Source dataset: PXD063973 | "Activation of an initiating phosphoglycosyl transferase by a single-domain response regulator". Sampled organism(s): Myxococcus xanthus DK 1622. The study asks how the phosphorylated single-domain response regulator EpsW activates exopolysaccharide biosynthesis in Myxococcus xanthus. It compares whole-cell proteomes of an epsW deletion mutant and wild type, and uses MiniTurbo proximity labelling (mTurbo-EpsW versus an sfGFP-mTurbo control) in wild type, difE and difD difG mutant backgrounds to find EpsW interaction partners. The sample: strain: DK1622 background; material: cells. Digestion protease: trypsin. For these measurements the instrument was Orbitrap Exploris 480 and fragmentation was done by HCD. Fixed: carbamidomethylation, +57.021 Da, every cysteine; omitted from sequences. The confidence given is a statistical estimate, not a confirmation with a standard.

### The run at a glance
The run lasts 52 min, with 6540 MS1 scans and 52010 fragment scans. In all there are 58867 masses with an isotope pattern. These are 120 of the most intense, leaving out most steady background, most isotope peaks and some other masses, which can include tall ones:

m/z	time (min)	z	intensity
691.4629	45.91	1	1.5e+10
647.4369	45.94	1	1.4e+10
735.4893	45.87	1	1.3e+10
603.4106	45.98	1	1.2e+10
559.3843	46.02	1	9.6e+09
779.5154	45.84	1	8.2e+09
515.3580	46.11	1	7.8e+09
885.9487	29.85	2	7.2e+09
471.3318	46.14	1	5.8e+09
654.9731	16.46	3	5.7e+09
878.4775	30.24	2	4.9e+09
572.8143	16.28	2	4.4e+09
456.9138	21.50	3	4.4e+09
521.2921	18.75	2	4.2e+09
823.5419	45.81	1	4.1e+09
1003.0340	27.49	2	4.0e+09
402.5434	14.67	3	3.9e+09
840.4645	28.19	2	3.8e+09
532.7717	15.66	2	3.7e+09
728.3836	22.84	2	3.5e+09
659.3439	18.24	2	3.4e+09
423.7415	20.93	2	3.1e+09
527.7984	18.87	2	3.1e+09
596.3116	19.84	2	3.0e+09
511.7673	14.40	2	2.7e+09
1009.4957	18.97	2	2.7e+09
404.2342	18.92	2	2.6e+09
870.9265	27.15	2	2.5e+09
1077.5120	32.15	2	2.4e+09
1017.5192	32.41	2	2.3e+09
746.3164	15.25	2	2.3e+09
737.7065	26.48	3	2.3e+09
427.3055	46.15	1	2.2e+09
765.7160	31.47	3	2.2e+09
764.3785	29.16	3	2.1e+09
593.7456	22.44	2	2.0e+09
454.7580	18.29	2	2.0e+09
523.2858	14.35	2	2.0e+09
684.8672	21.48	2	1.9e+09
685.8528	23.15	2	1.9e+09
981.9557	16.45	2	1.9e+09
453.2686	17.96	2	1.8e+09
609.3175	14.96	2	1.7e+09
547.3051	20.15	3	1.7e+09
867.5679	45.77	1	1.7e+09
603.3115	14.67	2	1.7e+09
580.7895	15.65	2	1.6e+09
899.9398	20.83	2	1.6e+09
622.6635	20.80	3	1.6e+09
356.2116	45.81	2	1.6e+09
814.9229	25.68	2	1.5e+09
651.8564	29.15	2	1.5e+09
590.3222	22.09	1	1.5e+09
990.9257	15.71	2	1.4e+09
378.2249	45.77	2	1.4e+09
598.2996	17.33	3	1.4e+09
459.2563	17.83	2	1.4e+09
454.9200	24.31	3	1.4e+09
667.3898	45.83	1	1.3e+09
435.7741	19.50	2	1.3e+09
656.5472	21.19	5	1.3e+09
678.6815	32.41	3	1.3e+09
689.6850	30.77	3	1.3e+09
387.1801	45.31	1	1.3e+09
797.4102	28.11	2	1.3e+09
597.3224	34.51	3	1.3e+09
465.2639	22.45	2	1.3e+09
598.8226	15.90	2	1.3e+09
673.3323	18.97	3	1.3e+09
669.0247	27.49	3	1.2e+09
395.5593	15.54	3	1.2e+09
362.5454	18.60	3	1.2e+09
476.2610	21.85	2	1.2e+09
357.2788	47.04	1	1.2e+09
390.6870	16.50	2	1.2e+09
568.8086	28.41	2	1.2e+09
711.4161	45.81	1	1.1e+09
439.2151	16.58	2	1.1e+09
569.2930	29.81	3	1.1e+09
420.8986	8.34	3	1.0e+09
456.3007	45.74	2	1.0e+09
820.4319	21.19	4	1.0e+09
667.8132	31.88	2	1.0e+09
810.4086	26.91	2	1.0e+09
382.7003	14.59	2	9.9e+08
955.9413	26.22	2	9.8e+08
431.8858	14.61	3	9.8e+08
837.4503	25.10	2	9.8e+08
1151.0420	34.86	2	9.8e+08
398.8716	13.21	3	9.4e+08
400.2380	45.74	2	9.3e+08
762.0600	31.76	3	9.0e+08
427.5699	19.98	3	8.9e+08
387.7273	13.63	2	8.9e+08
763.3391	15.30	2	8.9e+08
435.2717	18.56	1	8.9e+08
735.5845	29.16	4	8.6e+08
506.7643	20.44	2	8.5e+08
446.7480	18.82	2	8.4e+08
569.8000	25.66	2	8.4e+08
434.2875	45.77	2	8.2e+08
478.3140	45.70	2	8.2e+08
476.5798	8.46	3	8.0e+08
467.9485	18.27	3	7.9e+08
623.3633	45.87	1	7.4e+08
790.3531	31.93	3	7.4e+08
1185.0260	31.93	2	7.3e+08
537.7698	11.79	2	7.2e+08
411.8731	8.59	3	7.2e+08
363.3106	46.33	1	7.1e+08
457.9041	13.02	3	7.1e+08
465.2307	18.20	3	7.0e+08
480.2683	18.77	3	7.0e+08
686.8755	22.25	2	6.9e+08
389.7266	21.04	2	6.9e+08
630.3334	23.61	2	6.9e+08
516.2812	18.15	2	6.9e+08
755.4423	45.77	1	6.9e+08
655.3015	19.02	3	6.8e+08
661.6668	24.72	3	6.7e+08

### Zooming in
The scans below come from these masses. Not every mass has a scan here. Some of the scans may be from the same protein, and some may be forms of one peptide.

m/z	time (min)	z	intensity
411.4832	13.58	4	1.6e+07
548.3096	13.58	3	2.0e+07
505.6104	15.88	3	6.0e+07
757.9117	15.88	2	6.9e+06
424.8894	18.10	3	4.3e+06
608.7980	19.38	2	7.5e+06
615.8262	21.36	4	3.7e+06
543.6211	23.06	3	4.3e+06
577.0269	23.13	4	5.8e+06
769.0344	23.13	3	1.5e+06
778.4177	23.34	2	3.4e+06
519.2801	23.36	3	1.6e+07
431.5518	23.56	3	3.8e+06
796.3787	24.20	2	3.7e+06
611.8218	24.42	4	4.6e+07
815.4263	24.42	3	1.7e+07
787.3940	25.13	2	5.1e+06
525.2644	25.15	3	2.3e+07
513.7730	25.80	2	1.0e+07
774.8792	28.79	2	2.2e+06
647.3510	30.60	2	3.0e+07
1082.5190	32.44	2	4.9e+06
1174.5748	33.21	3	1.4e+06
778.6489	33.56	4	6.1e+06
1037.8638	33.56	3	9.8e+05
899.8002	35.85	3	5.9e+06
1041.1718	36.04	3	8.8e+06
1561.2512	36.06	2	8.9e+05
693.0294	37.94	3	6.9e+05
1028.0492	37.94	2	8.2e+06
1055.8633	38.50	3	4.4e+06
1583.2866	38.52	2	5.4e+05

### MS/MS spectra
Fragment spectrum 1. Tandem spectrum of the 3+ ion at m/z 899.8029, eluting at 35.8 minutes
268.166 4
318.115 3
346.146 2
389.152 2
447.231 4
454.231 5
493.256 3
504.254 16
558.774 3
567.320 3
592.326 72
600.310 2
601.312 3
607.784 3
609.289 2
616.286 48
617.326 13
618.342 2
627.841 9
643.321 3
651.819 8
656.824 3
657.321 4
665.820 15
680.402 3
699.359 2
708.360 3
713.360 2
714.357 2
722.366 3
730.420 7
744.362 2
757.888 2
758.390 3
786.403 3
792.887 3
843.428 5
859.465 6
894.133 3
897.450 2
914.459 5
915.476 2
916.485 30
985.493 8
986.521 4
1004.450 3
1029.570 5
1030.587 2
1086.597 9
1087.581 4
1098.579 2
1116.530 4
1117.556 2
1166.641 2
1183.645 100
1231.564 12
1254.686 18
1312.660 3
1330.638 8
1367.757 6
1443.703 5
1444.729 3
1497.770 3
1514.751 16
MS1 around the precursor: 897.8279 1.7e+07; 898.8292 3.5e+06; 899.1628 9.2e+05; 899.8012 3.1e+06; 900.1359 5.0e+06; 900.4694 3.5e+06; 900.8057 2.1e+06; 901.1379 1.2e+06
Candidates, best first:
* LNDDGKTVAAMDVLAPGIGEIIGGSQR 0.50
* INDDGKTVAAMDVLAPGIGEIIGGSQR 0.50
The sequence fits with Ile and with Leu.
Assignments for the first candidate:
1183.65 → y12
592.33 → y12²⁺
616.29 → b12²⁺
916.49 → y9
1254.69 → y13
1514.75 → b15
504.25 → y5
665.82 → b13²⁺
617.33 → y6
1231.56 → b12
627.84 → y13²⁺
1086.60 → y11
1330.64 → b13
985.49 → b10
730.42 → y7
859.47 → y8
1367.76 → y14
454.23 → PGIGE internal
914.46 → b9
1029.57 → y10
843.43 → b8
1443.70 → b14
447.23 → y4
268.17 → PGI internal
657.32 → b13-H2O²⁺ 13C
1116.53 → b11
656.82 → b13-H2O²⁺
493.26 → b10²⁺
722.37 → b14²⁺
318.12 → AMD internal
894.13 → prec-NH3³⁺
558.77 → b11²⁺
758.39 → b15²⁺ 13C
744.36 → b7
346.15 → MDV internal
600.31 → y6-NH3
713.36 → b14-H2O²⁺
389.15 → AAMD internal
1117.56 → b23-NH3²⁺
757.89 → b15²⁺

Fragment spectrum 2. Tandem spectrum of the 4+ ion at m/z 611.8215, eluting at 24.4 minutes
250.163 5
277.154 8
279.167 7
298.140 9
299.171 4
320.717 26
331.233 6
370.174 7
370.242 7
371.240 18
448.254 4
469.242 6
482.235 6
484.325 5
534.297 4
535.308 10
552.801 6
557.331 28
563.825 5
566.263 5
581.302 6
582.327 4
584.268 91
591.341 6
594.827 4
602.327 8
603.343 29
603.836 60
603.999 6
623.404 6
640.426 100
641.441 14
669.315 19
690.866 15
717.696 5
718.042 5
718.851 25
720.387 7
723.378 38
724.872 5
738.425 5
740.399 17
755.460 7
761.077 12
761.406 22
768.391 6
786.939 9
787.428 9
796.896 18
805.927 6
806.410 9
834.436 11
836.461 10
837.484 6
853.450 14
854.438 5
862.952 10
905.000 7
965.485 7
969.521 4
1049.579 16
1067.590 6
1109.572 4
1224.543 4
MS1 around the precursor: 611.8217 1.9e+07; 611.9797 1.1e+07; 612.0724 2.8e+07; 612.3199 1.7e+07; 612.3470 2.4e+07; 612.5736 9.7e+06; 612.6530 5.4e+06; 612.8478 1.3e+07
Candidates, best first:
* YLTEEHVGRPVVVMNYPEAIK 0.99
Assignments:
723.38 → y19³⁺
557.33 → y5
761.41 → y20³⁺ 13C
740.40 → b13²⁺
690.87 → b12²⁺
761.08 → y20³⁺
834.44 → y7
862.95 → b15²⁺
836.46 → y15²⁺
786.94 → y14²⁺
298.14 → PEA internal
277.15 → b2
720.39 → y6
279.17 → y5²⁺
965.49 → y8
905.00 → y16²⁺
805.93 → b14²⁺
331.23 → y3
854.44 → b15-NH3²⁺
969.52 → y17²⁺

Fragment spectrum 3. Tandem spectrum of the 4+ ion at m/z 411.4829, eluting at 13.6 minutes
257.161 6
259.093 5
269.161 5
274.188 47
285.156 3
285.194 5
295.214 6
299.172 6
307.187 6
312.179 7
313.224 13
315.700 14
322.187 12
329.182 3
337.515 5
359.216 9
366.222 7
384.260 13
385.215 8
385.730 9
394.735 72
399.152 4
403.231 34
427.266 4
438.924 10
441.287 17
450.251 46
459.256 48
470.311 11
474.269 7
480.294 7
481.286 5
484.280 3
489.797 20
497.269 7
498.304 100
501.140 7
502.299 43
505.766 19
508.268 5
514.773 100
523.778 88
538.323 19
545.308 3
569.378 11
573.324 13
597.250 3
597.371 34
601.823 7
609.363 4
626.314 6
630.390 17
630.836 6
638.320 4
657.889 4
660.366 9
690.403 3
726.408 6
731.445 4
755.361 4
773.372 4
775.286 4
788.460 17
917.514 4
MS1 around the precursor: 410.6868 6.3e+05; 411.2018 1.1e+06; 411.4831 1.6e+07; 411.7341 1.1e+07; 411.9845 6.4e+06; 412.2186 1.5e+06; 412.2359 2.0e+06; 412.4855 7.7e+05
Candidates, best first:
* KALAGGVEEGTKVEVR 0.99
Assignments:
498.30 → b6
514.77 → y9-H2O²⁺
523.78 → y9²⁺
394.74 → y7²⁺
459.26 → y8²⁺
274.19 → y2
450.25 → y8-H2O²⁺
502.30 → y4
403.23 → y3
597.37 → b7
630.39 → y5
788.46 → y7
315.70 → y5²⁺
313.22 → b3
384.26 → b4
470.31 → a6
569.38 → a7
385.73 → y7-H2O²⁺
385.22 → y3-H2O
601.82 → y11²⁺
480.29 → b6-H2O
366.22 → y6²⁺
726.41 → b8
257.16 → y2-NH3
295.21 → b3-H2O
307.19 → y5-NH3²⁺
299.17 → LAGG internal
259.09 → EE internal
917.51 → y8
731.45 → y6
285.16 → AGGV internal

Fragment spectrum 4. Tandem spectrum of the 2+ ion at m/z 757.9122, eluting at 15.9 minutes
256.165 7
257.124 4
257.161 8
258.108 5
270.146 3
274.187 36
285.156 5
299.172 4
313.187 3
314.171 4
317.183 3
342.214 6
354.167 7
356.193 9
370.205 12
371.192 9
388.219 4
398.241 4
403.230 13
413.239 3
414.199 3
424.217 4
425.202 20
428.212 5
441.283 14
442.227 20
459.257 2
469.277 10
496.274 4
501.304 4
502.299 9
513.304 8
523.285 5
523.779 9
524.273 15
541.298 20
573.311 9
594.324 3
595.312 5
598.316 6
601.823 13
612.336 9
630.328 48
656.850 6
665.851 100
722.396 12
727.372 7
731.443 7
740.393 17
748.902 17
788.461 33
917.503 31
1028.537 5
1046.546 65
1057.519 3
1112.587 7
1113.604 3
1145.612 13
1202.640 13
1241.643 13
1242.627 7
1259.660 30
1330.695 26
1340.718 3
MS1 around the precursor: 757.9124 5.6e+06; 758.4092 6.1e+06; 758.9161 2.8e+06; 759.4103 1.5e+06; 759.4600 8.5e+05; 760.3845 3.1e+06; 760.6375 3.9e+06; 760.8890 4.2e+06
Compared with scan 3, this peptide measures about 128.09 Da lighter. The peaks in common include that scan's y3, y4, y6, y7, y8, y8²⁺, y9²⁺ and y11²⁺. Shifted by that mass: that scan's b4 to 256.17 (b3 here), b6 to 370.21 (b5 here), b7 to 469.28 (b6 here), b8 to 598.32 (b7 here).
Candidates, best first:
* ALAGGVEEGTKVEVR 0.99
Assignments:
665.85 → y13²⁺
1046.55 → y9
630.33 → y12²⁺
274.19 → y2
788.46 → y7
917.50 → y8
1259.66 → y12
1330.70 → y13
748.90 → prec-H2O²⁺
441.28 → a6
403.23 → y3
1202.64 → y11
1241.64 → b13
1145.61 → y10
601.82 → y11²⁺
370.21 → b5
722.40 → y14²⁺
469.28 → b6
502.30 → y4
573.31 → y10²⁺
523.78 → y9²⁺
257.16 → y2-NH3
256.17 → b3
1242.63 → y12-NH3
727.37 → b8
1112.59 → b12
731.44 → y6
342.21 → a5
598.32 → b7
656.85 → y13-H2O²⁺
1028.54 → y9-H2O
285.16 → AGGV internal
299.17 → LAGG internal
1340.72 → b14
313.19 → b4
459.26 → y8²⁺

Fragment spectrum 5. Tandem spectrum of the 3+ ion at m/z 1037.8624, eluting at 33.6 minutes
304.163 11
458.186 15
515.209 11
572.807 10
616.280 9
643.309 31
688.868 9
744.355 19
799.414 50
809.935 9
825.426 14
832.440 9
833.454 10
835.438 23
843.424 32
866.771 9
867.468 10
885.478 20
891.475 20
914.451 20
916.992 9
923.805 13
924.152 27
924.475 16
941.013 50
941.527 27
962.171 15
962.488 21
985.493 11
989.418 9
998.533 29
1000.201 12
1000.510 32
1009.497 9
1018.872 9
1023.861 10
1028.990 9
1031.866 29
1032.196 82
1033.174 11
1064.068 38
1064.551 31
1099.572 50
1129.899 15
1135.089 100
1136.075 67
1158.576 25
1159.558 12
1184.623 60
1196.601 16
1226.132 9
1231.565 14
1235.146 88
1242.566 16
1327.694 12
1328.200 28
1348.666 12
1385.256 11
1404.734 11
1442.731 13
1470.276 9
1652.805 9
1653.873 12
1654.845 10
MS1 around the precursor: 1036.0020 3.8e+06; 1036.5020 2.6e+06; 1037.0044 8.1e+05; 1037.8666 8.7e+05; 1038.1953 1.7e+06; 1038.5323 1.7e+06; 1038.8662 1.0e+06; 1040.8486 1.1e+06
Candidates, best first:
* LNDDGKTVAAMDVLAPGIGEIIGGSQREER 0.45
* INDDGKTVAAMDVLAPGIGEIIGGSQREER 0.45
The sequence fits with Ile and with Leu.
Assignments for the first candidate:
1135.09 → y22²⁺
1235.15 → y24²⁺
1032.20 → prec-NH3³⁺
1184.62 → y23²⁺
1099.57 → y21²⁺
799.41 → y15²⁺
941.01 → y18²⁺
1064.07 → y20²⁺
843.42 → b8
643.31 → b6
1031.87 → prec-H2O³⁺
998.53 → y19²⁺
1328.20 → y26²⁺ 13C
891.48 → b18²⁺
914.45 → b9
744.36 → b7
458.19 → b4
1231.57 → b12
825.43 → b8-H2O
1442.73 → y28²⁺
1327.69 → y26²⁺
1404.73 → b28²⁺
515.21 → b5
985.49 → b10
304.16 → y2
572.81 → y10²⁺
1226.13 → y24-H2O²⁺
616.28 → b12²⁺

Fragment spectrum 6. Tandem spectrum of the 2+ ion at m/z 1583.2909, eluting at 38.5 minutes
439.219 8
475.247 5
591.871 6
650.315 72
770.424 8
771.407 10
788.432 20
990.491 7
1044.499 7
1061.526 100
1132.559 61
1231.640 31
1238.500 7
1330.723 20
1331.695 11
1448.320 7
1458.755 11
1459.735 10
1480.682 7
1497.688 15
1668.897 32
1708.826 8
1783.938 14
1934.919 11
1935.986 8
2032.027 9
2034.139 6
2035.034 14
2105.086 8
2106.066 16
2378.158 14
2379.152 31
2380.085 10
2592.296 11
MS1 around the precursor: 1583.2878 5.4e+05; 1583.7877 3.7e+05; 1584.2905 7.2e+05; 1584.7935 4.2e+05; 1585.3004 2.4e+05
Candidates, best first:
* AGISFVNVSDGSTFDPIQVVAPNSLPNYEK 0.90
Assignments:
1061.53 → y9
650.32 → y5
1132.56 → y10
1668.90 → y15
2379.15 → y22 13C
1231.64 → y11
788.43 → b8
1330.72 → y12
1497.69 → b15
2378.16 → y22
1783.94 → y16
1458.76 → y13
1934.92 → b19
771.41 → b8-NH3
2032.03 → y18
439.22 → y3
2105.09 → b21
770.42 → b8-H2O
1480.68 → b15-NH3
1044.50 → y9-NH3
990.49 → b10

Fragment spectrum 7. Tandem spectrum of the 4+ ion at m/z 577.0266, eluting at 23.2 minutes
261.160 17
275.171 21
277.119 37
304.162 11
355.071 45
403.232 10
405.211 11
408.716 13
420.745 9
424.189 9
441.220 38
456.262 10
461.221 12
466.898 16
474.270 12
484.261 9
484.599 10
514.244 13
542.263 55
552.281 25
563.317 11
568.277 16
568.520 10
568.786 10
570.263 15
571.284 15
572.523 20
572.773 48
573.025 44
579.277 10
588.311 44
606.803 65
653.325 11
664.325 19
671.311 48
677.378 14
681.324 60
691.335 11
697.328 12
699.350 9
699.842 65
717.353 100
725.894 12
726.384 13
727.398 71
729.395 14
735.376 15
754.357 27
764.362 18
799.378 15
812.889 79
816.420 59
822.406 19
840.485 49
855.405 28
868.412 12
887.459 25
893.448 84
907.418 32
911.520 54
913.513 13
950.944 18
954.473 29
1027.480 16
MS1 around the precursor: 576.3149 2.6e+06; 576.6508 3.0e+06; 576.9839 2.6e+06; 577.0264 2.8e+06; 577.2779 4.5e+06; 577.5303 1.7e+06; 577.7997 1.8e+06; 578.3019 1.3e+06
Candidates, best first:
* KFEFEPEWGKDLQTEHER 0.99
Assignments:
812.89 → y13²⁺
606.80 → y10²⁺
699.84 → y11²⁺
681.32 → b5
542.26 → y13³⁺
671.31 → y5
572.77 → prec-NH3⁴⁺
573.03 → prec-NH3⁴⁺ 13C
441.22 → y3
277.12 → y4-NH3²⁺
907.42 → b7
552.28 → b4
572.52 → prec-H2O⁴⁺
764.36 → y12²⁺
950.94 → y15²⁺
466.90 → y11³⁺
1027.48 → y8
570.26 → y4
514.24 → y8²⁺
868.41 → b14²⁺
697.33 → b11²⁺
405.21 → b3
304.16 → y2
653.33 → a5
691.34 → y11-NH3²⁺
579.28 → b14³⁺
424.19 → y3-NH3
Probable second peptide in the scan: KIQDLELAVENAQGAK/3 at m/z 576.32, with y3 275.17, y4 403.23, y5 474.27, y6 588.31, y7 717.35, b6 727.40, y8 816.42, b7 840.49, y9 887.46, b8 911.52

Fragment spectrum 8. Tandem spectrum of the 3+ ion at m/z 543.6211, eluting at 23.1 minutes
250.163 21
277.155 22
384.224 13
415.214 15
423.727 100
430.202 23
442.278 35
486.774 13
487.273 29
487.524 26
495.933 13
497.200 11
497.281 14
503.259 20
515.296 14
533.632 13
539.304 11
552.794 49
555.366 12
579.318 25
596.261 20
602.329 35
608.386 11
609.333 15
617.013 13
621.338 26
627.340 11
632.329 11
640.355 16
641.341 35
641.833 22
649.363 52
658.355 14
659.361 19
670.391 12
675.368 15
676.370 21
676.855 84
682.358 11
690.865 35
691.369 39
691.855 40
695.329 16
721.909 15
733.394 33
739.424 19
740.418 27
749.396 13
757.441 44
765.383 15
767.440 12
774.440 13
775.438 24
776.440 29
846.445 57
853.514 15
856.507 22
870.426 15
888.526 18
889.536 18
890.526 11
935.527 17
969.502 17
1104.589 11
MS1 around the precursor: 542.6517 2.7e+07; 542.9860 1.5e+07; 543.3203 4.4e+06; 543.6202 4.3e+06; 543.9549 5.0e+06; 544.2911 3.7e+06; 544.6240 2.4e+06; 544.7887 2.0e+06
Relative to scan 2, this peptide measures about 815.42 Da lighter. Shared peaks include that scan's b2 and b12²⁺. Shifted by that mass, divided by the ion's charge: that scan's y16²⁺ to 497.28 (y9²⁺ here).
Candidates, best first:
* YLTEEHVGRPVVVM 0.99
Assignments:
676.86 → y12²⁺
552.79 → y10-H2O²⁺
757.44 → y7
691.37 → b12²⁺ 13C
641.34 → b11²⁺
690.87 → b12²⁺
733.39 → y13²⁺
740.42 → y7-NH3
277.16 → b2
856.51 → y8
497.28 → y9²⁺
497.20 → TEEH internal
632.33 → b11-H2O²⁺
1104.59 → y10-H2O
682.36 → b12-NH3²⁺

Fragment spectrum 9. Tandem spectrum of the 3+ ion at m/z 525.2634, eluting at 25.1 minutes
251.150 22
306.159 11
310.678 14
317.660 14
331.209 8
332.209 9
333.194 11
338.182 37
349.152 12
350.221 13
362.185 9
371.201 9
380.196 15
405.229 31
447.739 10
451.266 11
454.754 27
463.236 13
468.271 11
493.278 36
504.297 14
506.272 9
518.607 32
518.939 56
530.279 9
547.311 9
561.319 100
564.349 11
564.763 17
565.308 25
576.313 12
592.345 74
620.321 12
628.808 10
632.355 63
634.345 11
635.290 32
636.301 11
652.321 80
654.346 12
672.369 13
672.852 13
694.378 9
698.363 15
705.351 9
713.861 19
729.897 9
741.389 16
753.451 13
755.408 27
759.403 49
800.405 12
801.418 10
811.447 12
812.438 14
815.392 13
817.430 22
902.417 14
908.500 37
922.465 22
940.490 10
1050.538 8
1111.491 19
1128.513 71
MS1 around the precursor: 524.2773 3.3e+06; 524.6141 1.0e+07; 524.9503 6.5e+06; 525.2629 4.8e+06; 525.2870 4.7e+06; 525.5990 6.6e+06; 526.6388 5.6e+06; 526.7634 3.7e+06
Candidates, best first:
* FGLKPESYQWYR 0.99
Assignments:
652.32 → y4
1128.51 → y8
759.40 → b7
338.18 → y2
635.29 → y4-NH3
922.47 → b8
1111.49 → y8-NH3
713.86 → y11²⁺
564.76 → y8²⁺
741.39 → b7-H2O
902.42 → y6
815.39 → y5
672.37 → b6
628.81 → y9²⁺
705.35 → y11-NH3²⁺
371.20 → b7-H2O²⁺
1050.54 → b9

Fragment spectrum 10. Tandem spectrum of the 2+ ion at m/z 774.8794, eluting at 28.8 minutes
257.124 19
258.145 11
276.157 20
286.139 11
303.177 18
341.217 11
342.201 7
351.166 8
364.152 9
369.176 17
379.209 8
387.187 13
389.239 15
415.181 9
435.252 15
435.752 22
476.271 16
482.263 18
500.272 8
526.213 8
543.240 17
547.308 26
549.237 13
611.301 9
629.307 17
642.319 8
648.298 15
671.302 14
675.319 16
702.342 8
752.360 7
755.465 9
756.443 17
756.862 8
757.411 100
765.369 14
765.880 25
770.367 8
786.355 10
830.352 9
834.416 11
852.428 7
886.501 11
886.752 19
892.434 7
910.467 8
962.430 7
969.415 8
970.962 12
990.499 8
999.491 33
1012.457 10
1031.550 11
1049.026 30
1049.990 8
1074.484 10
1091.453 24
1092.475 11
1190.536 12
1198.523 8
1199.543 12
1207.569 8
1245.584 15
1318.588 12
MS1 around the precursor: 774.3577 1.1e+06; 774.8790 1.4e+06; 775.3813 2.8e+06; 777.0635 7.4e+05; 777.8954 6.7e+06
Candidates, best first:
* GQAYEVQADEVQVL 0.99
Assignments:
765.88 → prec-H2O²⁺
1091.45 → b10
257.12 → b3
648.30 → b6
549.24 → b5
1318.59 → b12
1190.54 → b11
341.22 → y3-H2O
830.35 → b8-NH3
342.20 → y3-NH3
962.43 → b9

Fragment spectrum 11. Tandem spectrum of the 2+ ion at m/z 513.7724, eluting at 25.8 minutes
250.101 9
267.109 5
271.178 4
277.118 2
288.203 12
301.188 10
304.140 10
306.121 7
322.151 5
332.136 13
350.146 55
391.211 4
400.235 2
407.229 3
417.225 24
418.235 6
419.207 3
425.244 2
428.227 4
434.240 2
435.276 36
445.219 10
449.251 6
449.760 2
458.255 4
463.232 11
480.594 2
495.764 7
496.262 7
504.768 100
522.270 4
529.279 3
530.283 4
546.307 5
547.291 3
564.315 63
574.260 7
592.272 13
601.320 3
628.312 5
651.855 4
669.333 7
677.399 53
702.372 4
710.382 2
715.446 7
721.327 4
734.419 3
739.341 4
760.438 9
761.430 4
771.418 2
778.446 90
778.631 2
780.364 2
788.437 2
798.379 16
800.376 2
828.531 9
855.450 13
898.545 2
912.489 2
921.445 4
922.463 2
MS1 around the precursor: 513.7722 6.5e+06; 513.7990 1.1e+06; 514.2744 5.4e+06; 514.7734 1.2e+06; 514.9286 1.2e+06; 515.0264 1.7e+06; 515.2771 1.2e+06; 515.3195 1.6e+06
Candidates, best first:
* [Gln->pyro-Glu]-QHTLEFLR 0.99
Assignments:
504.77 → prec-H2O²⁺
778.45 → y6
564.32 → y4
350.15 → b3
677.40 → y5
435.28 → y3
592.27 → b5
332.14 → b3-H2O
288.20 → y2
463.23 → b4
445.22 → b4-H2O
760.44 → y6-H2O
574.26 → b5-H2O
449.25 → y7-H2O²⁺
546.31 → y4-H2O
322.15 → a3
271.18 → y2-NH3
739.34 → b6
721.33 → b6-H2O
458.26 → y7²⁺
547.29 → y4-NH3
277.12 → EF internal

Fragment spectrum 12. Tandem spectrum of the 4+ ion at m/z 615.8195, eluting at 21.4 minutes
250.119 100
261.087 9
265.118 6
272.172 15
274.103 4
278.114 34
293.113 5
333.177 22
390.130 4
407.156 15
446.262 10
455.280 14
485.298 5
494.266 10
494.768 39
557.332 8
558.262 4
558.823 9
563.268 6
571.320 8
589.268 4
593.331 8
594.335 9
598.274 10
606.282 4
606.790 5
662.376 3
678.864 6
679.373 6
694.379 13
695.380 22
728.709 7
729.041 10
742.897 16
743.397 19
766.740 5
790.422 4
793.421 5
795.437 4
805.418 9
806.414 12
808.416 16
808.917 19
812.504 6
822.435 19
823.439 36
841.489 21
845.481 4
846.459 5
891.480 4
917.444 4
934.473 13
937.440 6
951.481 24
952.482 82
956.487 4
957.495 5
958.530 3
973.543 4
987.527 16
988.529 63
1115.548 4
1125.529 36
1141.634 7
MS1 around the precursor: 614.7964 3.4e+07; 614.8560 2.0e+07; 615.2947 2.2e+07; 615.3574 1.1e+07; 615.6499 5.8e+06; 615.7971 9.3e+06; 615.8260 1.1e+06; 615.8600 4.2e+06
Candidates, best first:
* YLTEEHVGRPVVVM[Oxidation]NYPEAIK 0.60
* anything else 0.40
Assignments:
952.48 → b16²⁺
729.04 → y19³⁺ 13C
805.42 → b14-NH3²⁺
557.33 → y5
728.71 → y19³⁺
679.37 → y12-H2O²⁺
Probable second peptide in the scan: NYEQTFLGEK/2 at m/z 614.80, with b2 278.11, y3 333.18, b3 407.16, y4 446.26, y5 593.33, y6 694.38, y7 822.44, y8 951.48

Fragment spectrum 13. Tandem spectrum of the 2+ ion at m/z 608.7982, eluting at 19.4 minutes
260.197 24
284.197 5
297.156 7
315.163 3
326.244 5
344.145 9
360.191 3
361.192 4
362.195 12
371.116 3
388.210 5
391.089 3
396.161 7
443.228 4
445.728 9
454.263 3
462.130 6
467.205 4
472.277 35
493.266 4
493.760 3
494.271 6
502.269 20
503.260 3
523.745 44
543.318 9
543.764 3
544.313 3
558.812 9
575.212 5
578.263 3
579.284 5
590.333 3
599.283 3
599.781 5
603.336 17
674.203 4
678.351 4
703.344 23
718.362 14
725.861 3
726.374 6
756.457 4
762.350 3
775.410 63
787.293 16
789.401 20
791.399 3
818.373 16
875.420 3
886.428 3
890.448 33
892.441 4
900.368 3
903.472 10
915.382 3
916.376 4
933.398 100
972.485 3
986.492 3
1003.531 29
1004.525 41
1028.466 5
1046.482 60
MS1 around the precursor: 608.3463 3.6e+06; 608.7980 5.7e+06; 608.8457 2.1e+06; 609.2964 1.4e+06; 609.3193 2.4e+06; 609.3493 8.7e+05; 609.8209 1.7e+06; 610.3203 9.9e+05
Candidates, best first:
* AVLN[Deamidated]DCAPDLK 0.99
Assignments:
933.40 → y8
1046.48 → y9
523.75 → y9²⁺
472.28 → y4
260.20 → y2
703.34 → y6
818.37 → y7
344.15 → LN[Deamidated]D internal
543.32 → y5
462.13 → N[Deamidated]DCA internal
284.20 → b3
1028.47 → y9-H2O
467.21 → y8²⁺
916.38 → y8-NH3
915.38 → y8-H2O
454.26 → y4-H2O

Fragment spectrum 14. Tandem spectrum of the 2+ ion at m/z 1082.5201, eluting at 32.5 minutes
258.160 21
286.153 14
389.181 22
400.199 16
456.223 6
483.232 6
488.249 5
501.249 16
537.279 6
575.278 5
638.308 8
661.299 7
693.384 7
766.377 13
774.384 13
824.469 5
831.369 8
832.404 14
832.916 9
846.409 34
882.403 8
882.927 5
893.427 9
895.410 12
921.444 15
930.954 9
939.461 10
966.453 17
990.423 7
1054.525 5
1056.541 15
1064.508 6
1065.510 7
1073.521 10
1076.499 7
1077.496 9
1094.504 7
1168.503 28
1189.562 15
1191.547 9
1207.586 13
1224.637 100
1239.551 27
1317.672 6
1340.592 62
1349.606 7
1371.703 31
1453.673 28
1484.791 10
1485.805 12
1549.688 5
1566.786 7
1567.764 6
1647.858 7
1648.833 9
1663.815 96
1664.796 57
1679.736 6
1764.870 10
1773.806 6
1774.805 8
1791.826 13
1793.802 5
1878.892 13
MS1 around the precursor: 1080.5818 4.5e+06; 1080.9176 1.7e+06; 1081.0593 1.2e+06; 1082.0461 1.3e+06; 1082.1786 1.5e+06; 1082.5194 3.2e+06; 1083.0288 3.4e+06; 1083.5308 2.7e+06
Candidates, best first:
* WVNTPIITASDAEGAGQMFR 0.90
Assignments:
1663.82 → y16
1340.59 → y13
1453.67 → y14
1168.50 → y11
1239.55 → y12
258.16 → a2
966.45 → y9
400.20 → b3
501.25 → b4
286.15 → b2
832.40 → y16²⁺
766.38 → y7
1878.89 → y18
895.41 → y8
1764.87 → y17
1073.52 → prec-H2O²⁺
930.95 → y18-H2O²⁺
638.31 → y5
1566.79 → y15
693.38 → b6-H2O
483.23 → b4-H2O
882.93 → y17²⁺
824.47 → b7

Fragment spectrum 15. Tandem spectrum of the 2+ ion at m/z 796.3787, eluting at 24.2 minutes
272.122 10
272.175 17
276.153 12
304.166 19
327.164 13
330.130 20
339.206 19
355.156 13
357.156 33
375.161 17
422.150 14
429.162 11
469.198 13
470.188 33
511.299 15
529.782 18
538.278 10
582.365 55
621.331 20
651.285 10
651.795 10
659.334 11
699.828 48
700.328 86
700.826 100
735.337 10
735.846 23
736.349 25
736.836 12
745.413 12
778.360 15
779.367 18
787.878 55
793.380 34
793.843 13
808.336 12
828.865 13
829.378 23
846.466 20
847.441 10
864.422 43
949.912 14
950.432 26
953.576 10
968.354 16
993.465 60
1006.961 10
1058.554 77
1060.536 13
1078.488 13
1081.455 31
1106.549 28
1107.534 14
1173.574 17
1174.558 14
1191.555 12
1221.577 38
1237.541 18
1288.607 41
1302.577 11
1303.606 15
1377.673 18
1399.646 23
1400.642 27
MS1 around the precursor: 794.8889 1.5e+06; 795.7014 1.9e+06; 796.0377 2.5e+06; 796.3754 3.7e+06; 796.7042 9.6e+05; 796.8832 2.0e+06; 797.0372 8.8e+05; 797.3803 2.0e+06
Candidates, best first:
* GFVDDPDTYPIQPK 0.70
* anything else 0.30
Assignments:
1058.55 → y9
582.37 → y5
787.88 → prec-NH3²⁺
1288.61 → y11
846.47 → y7
330.13 → VDD internal
304.17 → b3
529.78 → y9²⁺
1173.57 → y10
745.41 → y6
429.16 → DPDT internal

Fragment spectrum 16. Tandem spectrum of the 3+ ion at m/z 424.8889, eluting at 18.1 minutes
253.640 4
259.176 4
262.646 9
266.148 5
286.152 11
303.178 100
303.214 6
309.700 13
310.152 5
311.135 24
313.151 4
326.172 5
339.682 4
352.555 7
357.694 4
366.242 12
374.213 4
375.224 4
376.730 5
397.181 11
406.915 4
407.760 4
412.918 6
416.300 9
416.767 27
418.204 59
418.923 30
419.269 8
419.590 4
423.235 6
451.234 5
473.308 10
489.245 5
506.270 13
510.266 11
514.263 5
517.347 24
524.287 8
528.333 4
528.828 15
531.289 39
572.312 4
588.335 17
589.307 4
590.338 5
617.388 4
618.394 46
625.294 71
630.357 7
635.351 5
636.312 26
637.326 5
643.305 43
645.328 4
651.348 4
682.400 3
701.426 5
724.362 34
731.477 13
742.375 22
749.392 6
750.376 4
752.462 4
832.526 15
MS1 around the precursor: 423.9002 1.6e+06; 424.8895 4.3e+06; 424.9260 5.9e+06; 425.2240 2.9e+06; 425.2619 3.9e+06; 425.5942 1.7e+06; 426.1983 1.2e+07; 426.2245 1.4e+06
Candidates, best first:
* EERLDVLDQR 0.99
Assignments:
303.18 → y2
625.29 → b5-H2O
418.20 → y3
643.31 → b5
531.29 → y4
724.36 → b6-H2O
742.38 → b6
510.27 → b4-H2O
286.15 → y2-NH3
397.18 → b3-H2O
630.36 → y5
266.15 → y4²⁺
514.26 → y4-NH3
572.31 → y9²⁺
313.15 → b5-H2O²⁺
Probable second peptide in the scan: QAQITLTTIKR/3 at m/z 424.93, with y2 303.21, y3 416.30, y4 517.35, y5 618.39, y6 731.48, y7 832.53

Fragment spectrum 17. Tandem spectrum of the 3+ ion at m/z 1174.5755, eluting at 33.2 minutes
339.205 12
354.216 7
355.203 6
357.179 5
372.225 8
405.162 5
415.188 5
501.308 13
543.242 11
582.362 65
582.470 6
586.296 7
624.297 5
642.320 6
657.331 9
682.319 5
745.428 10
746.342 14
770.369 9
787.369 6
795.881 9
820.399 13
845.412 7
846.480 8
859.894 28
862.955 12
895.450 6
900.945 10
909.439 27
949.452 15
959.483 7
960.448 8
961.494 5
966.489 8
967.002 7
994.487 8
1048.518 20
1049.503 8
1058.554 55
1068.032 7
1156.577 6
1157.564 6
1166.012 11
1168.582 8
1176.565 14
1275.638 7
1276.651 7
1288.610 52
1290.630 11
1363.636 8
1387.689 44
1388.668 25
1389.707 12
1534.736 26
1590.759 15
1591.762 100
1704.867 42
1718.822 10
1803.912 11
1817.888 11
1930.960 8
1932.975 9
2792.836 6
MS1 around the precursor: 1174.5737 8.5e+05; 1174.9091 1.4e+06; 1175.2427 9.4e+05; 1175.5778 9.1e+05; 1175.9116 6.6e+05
Candidates, best first:
* SQGKGQAYEVQADEVQVLGFVDDPDTYPIQPK 0.99
Assignments:
1591.76 → y14
582.36 → y5
1058.55 → y9
1288.61 → y11
1387.69 → y12
1704.87 → y15
859.89 → b16²⁺
909.44 → b17²⁺
1534.74 → y13
1048.52 → b10
1590.76 → b15
949.45 → b9
1176.57 → b11
746.34 → b14²⁺
820.40 → b8
339.21 → PIQ internal
1817.89 → b17
1803.91 → y16
745.43 → y6
1718.82 → b16
795.88 → b15²⁺
657.33 → b7
372.23 → y3
846.48 → y7
966.49 → y17²⁺
994.49 → b19²⁺
1930.96 → b18
1168.58 → prec-H2O³⁺
1068.03 → b20²⁺
586.30 → b6
354.22 → y3-H2O
787.37 → b15-NH3²⁺
355.20 → y3-NH3
961.49 → y8
624.30 → b12²⁺
357.18 → EVQ internal

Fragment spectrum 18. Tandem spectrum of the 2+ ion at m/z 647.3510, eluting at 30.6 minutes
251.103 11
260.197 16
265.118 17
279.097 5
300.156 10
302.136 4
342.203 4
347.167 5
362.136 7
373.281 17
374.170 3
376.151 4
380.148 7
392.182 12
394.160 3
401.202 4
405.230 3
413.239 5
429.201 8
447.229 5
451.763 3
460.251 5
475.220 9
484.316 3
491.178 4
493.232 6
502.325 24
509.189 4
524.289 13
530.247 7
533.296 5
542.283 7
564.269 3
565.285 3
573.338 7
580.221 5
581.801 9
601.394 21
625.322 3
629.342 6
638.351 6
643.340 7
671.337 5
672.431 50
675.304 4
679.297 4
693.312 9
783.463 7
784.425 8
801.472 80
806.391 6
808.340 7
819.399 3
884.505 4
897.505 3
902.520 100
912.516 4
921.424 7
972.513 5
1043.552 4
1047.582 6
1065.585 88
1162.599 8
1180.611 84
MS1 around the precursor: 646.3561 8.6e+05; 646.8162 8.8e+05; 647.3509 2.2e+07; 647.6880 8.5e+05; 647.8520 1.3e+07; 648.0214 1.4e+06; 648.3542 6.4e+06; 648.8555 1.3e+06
Candidates, best first:
* IDYTEAVEILK 0.99
Assignments:
902.52 → y8
1065.59 → y9
1180.61 → y10
801.47 → y7
672.43 → y6
502.33 → y4
601.39 → y5
265.12 → YT internal
373.28 → y3
260.20 → y2
524.29 → y9-H2O²⁺
392.18 → b3
251.10 → DY-CO internal
300.16 → EAV internal
475.22 → b4-H2O
581.80 → y10-H2O²⁺
693.31 → b6
1162.60 → y10-H2O
429.20 → EAVE internal
783.46 → y7-H2O
921.42 → b8
380.15 → DYT internal
362.14 → DYT-H2O internal
493.23 → b4
638.35 → prec-H2O²⁺
1047.58 → y9-H2O
279.10 → DY internal
533.30 → y9²⁺
413.24 → AVEI internal
342.20 → VEI internal
401.20 → TEAV internal
302.14 → TEA internal
675.30 → b6-H2O
376.15 → YTE-H2O internal
509.19 → DYTE internal
884.51 → y8-H2O
451.76 → y8²⁺
484.32 → y4-H2O
394.16 → YTE internal
374.17 → b3-H2O

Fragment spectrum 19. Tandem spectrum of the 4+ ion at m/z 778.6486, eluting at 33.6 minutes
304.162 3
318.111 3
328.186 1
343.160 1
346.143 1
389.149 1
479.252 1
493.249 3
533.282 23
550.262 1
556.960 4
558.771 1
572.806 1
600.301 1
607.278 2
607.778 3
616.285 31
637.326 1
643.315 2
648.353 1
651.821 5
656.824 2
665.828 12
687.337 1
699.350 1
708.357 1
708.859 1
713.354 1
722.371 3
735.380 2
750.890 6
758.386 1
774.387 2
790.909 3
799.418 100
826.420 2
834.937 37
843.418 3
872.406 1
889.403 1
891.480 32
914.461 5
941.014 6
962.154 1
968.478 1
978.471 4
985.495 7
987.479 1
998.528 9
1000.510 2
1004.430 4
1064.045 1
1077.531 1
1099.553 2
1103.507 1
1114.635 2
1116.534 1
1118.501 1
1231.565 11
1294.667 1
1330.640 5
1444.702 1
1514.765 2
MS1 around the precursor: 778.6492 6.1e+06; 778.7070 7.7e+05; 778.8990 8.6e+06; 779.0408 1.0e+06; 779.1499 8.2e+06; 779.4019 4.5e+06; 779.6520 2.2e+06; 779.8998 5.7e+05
Candidates, best first:
* LNDDGKTVAAMDVLAPGIGEIIGGSQREER 0.50
* INDDGKTVAAMDVLAPGIGEIIGGSQREER 0.50
The sequence fits with Ile and with Leu.
Assignments for the first candidate:
799.42 → y15²⁺
834.94 → y16²⁺
891.48 → y17²⁺
616.29 → b12²⁺
533.28 → y15³⁺
1231.57 → b12
998.53 → y19²⁺
985.50 → b10
750.89 → y14²⁺
941.01 → y18²⁺
914.46 → b9
1330.64 → b13
556.96 → y16³⁺
790.91 → y15-NH3²⁺
493.25 → b10²⁺
304.16 → y2
843.42 → b8
318.11 → AMD internal
607.78 → b12-NH3²⁺
1514.77 → b15
607.28 → b12-H2O²⁺
774.39 → prec-NH3⁴⁺
558.77 → b11²⁺
550.26 → b11-NH3²⁺
1116.53 → b11
637.33 → y11²⁺
962.15 → y28³⁺
699.35 → y5-H2O
1064.05 → y20²⁺
968.48 → b10-NH3
389.15 → AAMD internal
343.16 → b3
713.35 → b14-H2O²⁺
346.14 → MDV internal
328.19 → DVL internal
572.81 → y10²⁺

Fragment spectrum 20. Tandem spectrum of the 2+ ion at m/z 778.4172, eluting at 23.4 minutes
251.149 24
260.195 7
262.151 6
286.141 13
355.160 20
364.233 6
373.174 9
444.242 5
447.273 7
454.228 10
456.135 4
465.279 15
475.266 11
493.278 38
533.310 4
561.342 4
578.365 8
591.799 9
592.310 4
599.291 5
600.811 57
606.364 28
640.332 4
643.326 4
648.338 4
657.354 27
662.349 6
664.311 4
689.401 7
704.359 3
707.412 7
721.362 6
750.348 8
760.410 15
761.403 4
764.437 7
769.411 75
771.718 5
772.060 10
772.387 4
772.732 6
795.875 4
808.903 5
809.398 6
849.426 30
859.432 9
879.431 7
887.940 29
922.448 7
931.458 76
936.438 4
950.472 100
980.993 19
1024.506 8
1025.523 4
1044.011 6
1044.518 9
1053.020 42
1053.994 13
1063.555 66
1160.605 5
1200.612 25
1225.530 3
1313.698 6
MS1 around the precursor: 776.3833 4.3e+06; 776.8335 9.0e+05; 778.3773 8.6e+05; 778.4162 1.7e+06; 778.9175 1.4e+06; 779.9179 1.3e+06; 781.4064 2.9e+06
Candidates, best first:
* EILHLTAGCSVISR 0.99
Assignments:
950.47 → y9
769.41 → prec-H2O²⁺
1063.56 → y10
600.81 → y11²⁺
493.28 → b4
849.43 → y8
606.36 → b5
657.35 → y12²⁺
1200.61 → y11
251.15 → LH internal
465.28 → a4
475.27 → b4-H2O
578.37 → a5
707.41 → b6
689.40 → b6-H2O
721.36 → y6
364.23 → ILH internal
1313.70 → y12
262.15 → y2
Probable second peptide in the scan: DLGSVSGTQVNDQRVDECLLK/3 at m/z 778.38, with y2 260.20, b3 286.14, b4 373.17, y4 533.31, y5 662.35, y9 1160.61

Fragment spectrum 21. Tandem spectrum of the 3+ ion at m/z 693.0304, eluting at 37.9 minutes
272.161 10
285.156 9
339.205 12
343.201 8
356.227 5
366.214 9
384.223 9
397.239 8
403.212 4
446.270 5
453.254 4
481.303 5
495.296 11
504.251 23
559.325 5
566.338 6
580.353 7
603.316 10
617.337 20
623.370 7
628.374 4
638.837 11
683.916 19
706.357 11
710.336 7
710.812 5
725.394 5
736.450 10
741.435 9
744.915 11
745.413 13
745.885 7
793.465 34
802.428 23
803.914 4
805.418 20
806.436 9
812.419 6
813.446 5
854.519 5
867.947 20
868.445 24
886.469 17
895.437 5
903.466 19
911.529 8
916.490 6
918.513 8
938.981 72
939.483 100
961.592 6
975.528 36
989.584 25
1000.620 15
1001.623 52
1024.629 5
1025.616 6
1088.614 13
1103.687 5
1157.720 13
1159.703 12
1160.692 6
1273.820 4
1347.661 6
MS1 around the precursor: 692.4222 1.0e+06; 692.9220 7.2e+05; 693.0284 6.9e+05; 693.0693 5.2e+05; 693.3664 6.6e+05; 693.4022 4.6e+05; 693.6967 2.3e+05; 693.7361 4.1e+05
Candidates, best first:
* TVAAMDVLAPGIGEIIGGSQR and a sodium ion in place of a proton (+21.982 Da), position not fixed by the fragments 0.90
Assignments:
939.48 → y19²⁺ 13C
938.98 → y19²⁺
868.45 → y17²⁺ 13C
504.25 → y5
802.43 → y16²⁺
617.34 → y6
867.95 → y17²⁺
903.47 → y18²⁺
745.41 → y15²⁺ 13C
339.21 → LAPG internal
744.92 → y15²⁺
638.84 → y13²⁺
272.16 → b3
603.32 → y12²⁺
343.20 → b4
1347.66 → b14

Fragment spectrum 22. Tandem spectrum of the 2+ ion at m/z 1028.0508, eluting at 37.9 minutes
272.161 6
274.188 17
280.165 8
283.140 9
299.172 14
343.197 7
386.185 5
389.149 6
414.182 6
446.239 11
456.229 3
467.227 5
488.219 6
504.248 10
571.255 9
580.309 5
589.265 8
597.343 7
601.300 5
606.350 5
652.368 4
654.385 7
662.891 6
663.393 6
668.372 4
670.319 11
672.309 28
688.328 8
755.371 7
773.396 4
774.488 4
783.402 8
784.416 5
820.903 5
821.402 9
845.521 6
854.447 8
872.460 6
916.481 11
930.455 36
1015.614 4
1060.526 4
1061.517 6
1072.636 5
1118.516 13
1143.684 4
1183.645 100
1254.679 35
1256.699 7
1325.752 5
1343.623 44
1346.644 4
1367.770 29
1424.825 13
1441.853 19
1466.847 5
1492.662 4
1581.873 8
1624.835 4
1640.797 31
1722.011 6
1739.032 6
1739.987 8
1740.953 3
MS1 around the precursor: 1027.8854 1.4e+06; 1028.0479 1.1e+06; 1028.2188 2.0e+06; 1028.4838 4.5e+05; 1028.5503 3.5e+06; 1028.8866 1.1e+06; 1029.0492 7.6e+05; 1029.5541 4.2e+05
Against scan 21, the neutral mass is about 21.98 Da lighter. The peaks in common include scan 21's b3, b4 and y5.
Candidates, best first:
* TVAAMDVLAPGIGEIIGGSQR 0.90
Assignments:
1183.65 → y12
1254.68 → y13
1367.77 → y14
916.48 → y9
670.32 → b7-H2O
504.25 → y5
571.26 → b6-H2O
854.45 → b9-H2O
589.27 → b6
783.40 → b8-H2O
688.33 → b7
1581.87 → y16
343.20 → b4
272.16 → b3
389.15 → AAMD internal
872.46 → b9
1466.85 → y15
456.23 → b5-H2O
Probable second peptide in the scan: QAVQGIAPLHITLVPSLPQGMPLTDDDVR/3 at m/z 1027.89, with y2 274.19, b3 299.17, b7 668.37, y8 930.46, y10 1118.52, y12 1343.62, b14 1441.85, y15 1640.80, b17 1739.03

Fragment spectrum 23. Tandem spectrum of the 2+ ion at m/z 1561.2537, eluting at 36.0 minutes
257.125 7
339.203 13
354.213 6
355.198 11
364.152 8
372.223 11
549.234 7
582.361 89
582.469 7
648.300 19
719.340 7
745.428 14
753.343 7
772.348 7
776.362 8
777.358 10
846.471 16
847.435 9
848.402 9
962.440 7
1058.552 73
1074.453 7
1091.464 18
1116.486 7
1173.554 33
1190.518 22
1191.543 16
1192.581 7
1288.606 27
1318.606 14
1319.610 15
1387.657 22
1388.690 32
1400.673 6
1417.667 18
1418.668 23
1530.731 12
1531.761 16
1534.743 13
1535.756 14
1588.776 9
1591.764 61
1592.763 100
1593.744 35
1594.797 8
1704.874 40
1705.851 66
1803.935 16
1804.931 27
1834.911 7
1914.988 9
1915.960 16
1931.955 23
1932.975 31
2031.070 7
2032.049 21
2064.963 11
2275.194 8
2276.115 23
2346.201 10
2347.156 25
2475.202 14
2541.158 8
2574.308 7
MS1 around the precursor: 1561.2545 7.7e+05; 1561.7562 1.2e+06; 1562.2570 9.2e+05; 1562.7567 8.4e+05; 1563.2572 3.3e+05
Compared with scan 17, the neutral mass is about 400.21 Da lighter. Recurring here: scan 17's y6, y7, y9, y11, y13, y14, y15 and y16. Moved by the same mass: that scan's b7 to 257.13 (b3 here), b9 to 549.23 (b5 here), b10 to 648.30 (b6 here), b11 to 776.36 (b7 here), b16 to 1318.61 (b12 here).
Candidates, best first:
* GQAYEVQADEVQVLGFVDDPDTYPIQPK 0.99
Assignments:
1592.76 → y14 13C
582.36 → y5
1058.55 → y9
1591.76 → y14
1704.87 → y15
1804.93 → y16 13C
1288.61 → y11
1931.96 → y17
1418.67 → b13 13C
1190.52 → b11
1387.66 → y12
648.30 → b6
1091.46 → b10
1417.67 → b13
846.47 → y7
1803.94 → y16
1319.61 → b12 13C
1535.76 → y13 13C
1318.61 → b12
745.43 → y6
1534.74 → y13
339.20 → PIQ internal
1530.73 → b14
372.22 → y3
355.20 → y3-NH3
364.15 → AYE internal
776.36 → b7
549.23 → b5
962.44 → b9
1074.45 → b10-NH3
257.13 → b3
2031.07 → y18
354.21 → y3-H2O

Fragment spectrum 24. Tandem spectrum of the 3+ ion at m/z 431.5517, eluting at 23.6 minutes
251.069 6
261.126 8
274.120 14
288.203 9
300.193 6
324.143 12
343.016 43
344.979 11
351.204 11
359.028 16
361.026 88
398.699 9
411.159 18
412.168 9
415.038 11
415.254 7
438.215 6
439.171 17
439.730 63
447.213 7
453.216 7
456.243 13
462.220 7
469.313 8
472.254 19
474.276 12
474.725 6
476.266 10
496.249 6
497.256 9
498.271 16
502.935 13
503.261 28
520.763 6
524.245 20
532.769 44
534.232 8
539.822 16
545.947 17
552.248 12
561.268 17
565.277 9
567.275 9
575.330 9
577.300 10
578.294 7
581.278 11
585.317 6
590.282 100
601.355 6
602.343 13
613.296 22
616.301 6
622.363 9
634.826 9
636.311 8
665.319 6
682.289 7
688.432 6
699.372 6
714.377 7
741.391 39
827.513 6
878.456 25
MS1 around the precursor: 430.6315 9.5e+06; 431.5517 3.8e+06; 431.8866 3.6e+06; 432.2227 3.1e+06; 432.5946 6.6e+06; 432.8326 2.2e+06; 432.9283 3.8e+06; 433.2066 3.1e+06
Candidates, best first:
* IDWHKDFFGK 0.99
Assignments:
590.28 → y9²⁺
439.73 → y7²⁺
532.77 → y8²⁺
741.39 → y6
878.46 → y7
613.30 → y5
439.17 → DWH internal
498.27 → y4
552.25 → b4
581.28 → y9-H2O²⁺
351.20 → y3

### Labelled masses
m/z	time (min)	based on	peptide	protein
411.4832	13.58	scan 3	KALAGGVEEGTKVEVR	asnS
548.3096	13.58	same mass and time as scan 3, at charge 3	KALAGGVEEGTKVEVR	asnS
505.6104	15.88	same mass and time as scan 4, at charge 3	ALAGGVEEGTKVEVR	asnS
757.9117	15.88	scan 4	ALAGGVEEGTKVEVR	asnS
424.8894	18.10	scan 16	EERLDVLDQR	asnS
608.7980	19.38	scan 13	AVLN[Deamidated]DCAPDLK	asnS
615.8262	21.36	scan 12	YLTEEHVGRPVVVM[Oxidation]NYPEAIK (uncertain)	asnS, if the peptide is right
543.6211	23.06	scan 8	YLTEEHVGRPVVVM	asnS
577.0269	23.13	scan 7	KFEFEPEWGKDLQTEHER	asnS
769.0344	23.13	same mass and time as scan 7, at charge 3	KFEFEPEWGKDLQTEHER	asnS
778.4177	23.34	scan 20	EILHLTAGCSVISR	asnS
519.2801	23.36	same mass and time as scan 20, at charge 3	EILHLTAGCSVISR	asnS
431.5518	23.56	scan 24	IDWHKDFFGK	asnS
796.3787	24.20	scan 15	GFVDDPDTYPIQPK (uncertain)	asnS, if the peptide is right
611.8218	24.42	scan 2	YLTEEHVGRPVVVMNYPEAIK	asnS
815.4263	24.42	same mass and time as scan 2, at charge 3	YLTEEHVGRPVVVMNYPEAIK	asnS
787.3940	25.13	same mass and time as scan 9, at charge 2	FGLKPESYQWYR	asnS
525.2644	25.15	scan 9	FGLKPESYQWYR	asnS
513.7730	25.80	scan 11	[Gln->pyro-Glu]-QHTLEFLR	asnS
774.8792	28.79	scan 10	GQAYEVQADEVQVL	asnS
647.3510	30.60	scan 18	IDYTEAVEILK	asnS
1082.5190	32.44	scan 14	WVNTPIITASDAEGAGQMFR	asnS
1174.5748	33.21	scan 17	SQGKGQAYEVQADEVQVLGFVDDPDTYPIQPK	asnS
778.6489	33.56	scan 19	LNDDGKTVAAMDVLAPGIGEIIGGSQREER (I or L uncertain)	asnS
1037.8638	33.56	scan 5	LNDDGKTVAAMDVLAPGIGEIIGGSQREER (I or L uncertain)	asnS
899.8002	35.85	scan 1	LNDDGKTVAAMDVLAPGIGEIIGGSQR (I or L uncertain)	asnS
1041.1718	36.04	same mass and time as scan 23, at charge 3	GQAYEVQADEVQVLGFVDDPDTYPIQPK	asnS
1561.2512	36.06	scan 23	GQAYEVQADEVQVLGFVDDPDTYPIQPK	asnS
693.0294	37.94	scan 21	TVAAMDVLAPGIGEIIGGSQR with a sodium ion in place of a proton (+21.982 Da); the site is not settled	asnS
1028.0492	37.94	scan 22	TVAAMDVLAPGIGEIIGGSQR	asnS
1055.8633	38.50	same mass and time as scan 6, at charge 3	AGISFVNVSDGSTFDPIQVVAPNSLPNYEK	asnS
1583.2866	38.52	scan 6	AGISFVNVSDGSTFDPIQVVAPNSLPNYEK	asnS

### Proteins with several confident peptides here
- Scans 1, 2, 3, 4, 5, 6, 7, 8, 9, 10, 11, 13, 14, 16, 17, 18, 19, 20, 21, 22, 23 and 24: 20 peptides of Asparagine--tRNA ligase (asnS, Q1DA04). These scans cover residues 8-23, 34-77, 83-122, 159-178, 195-204, 276-286, 311-321, 326-364, 370-406 and 410-421 of its 466 residues. Scans 12 and 15 may belong here too.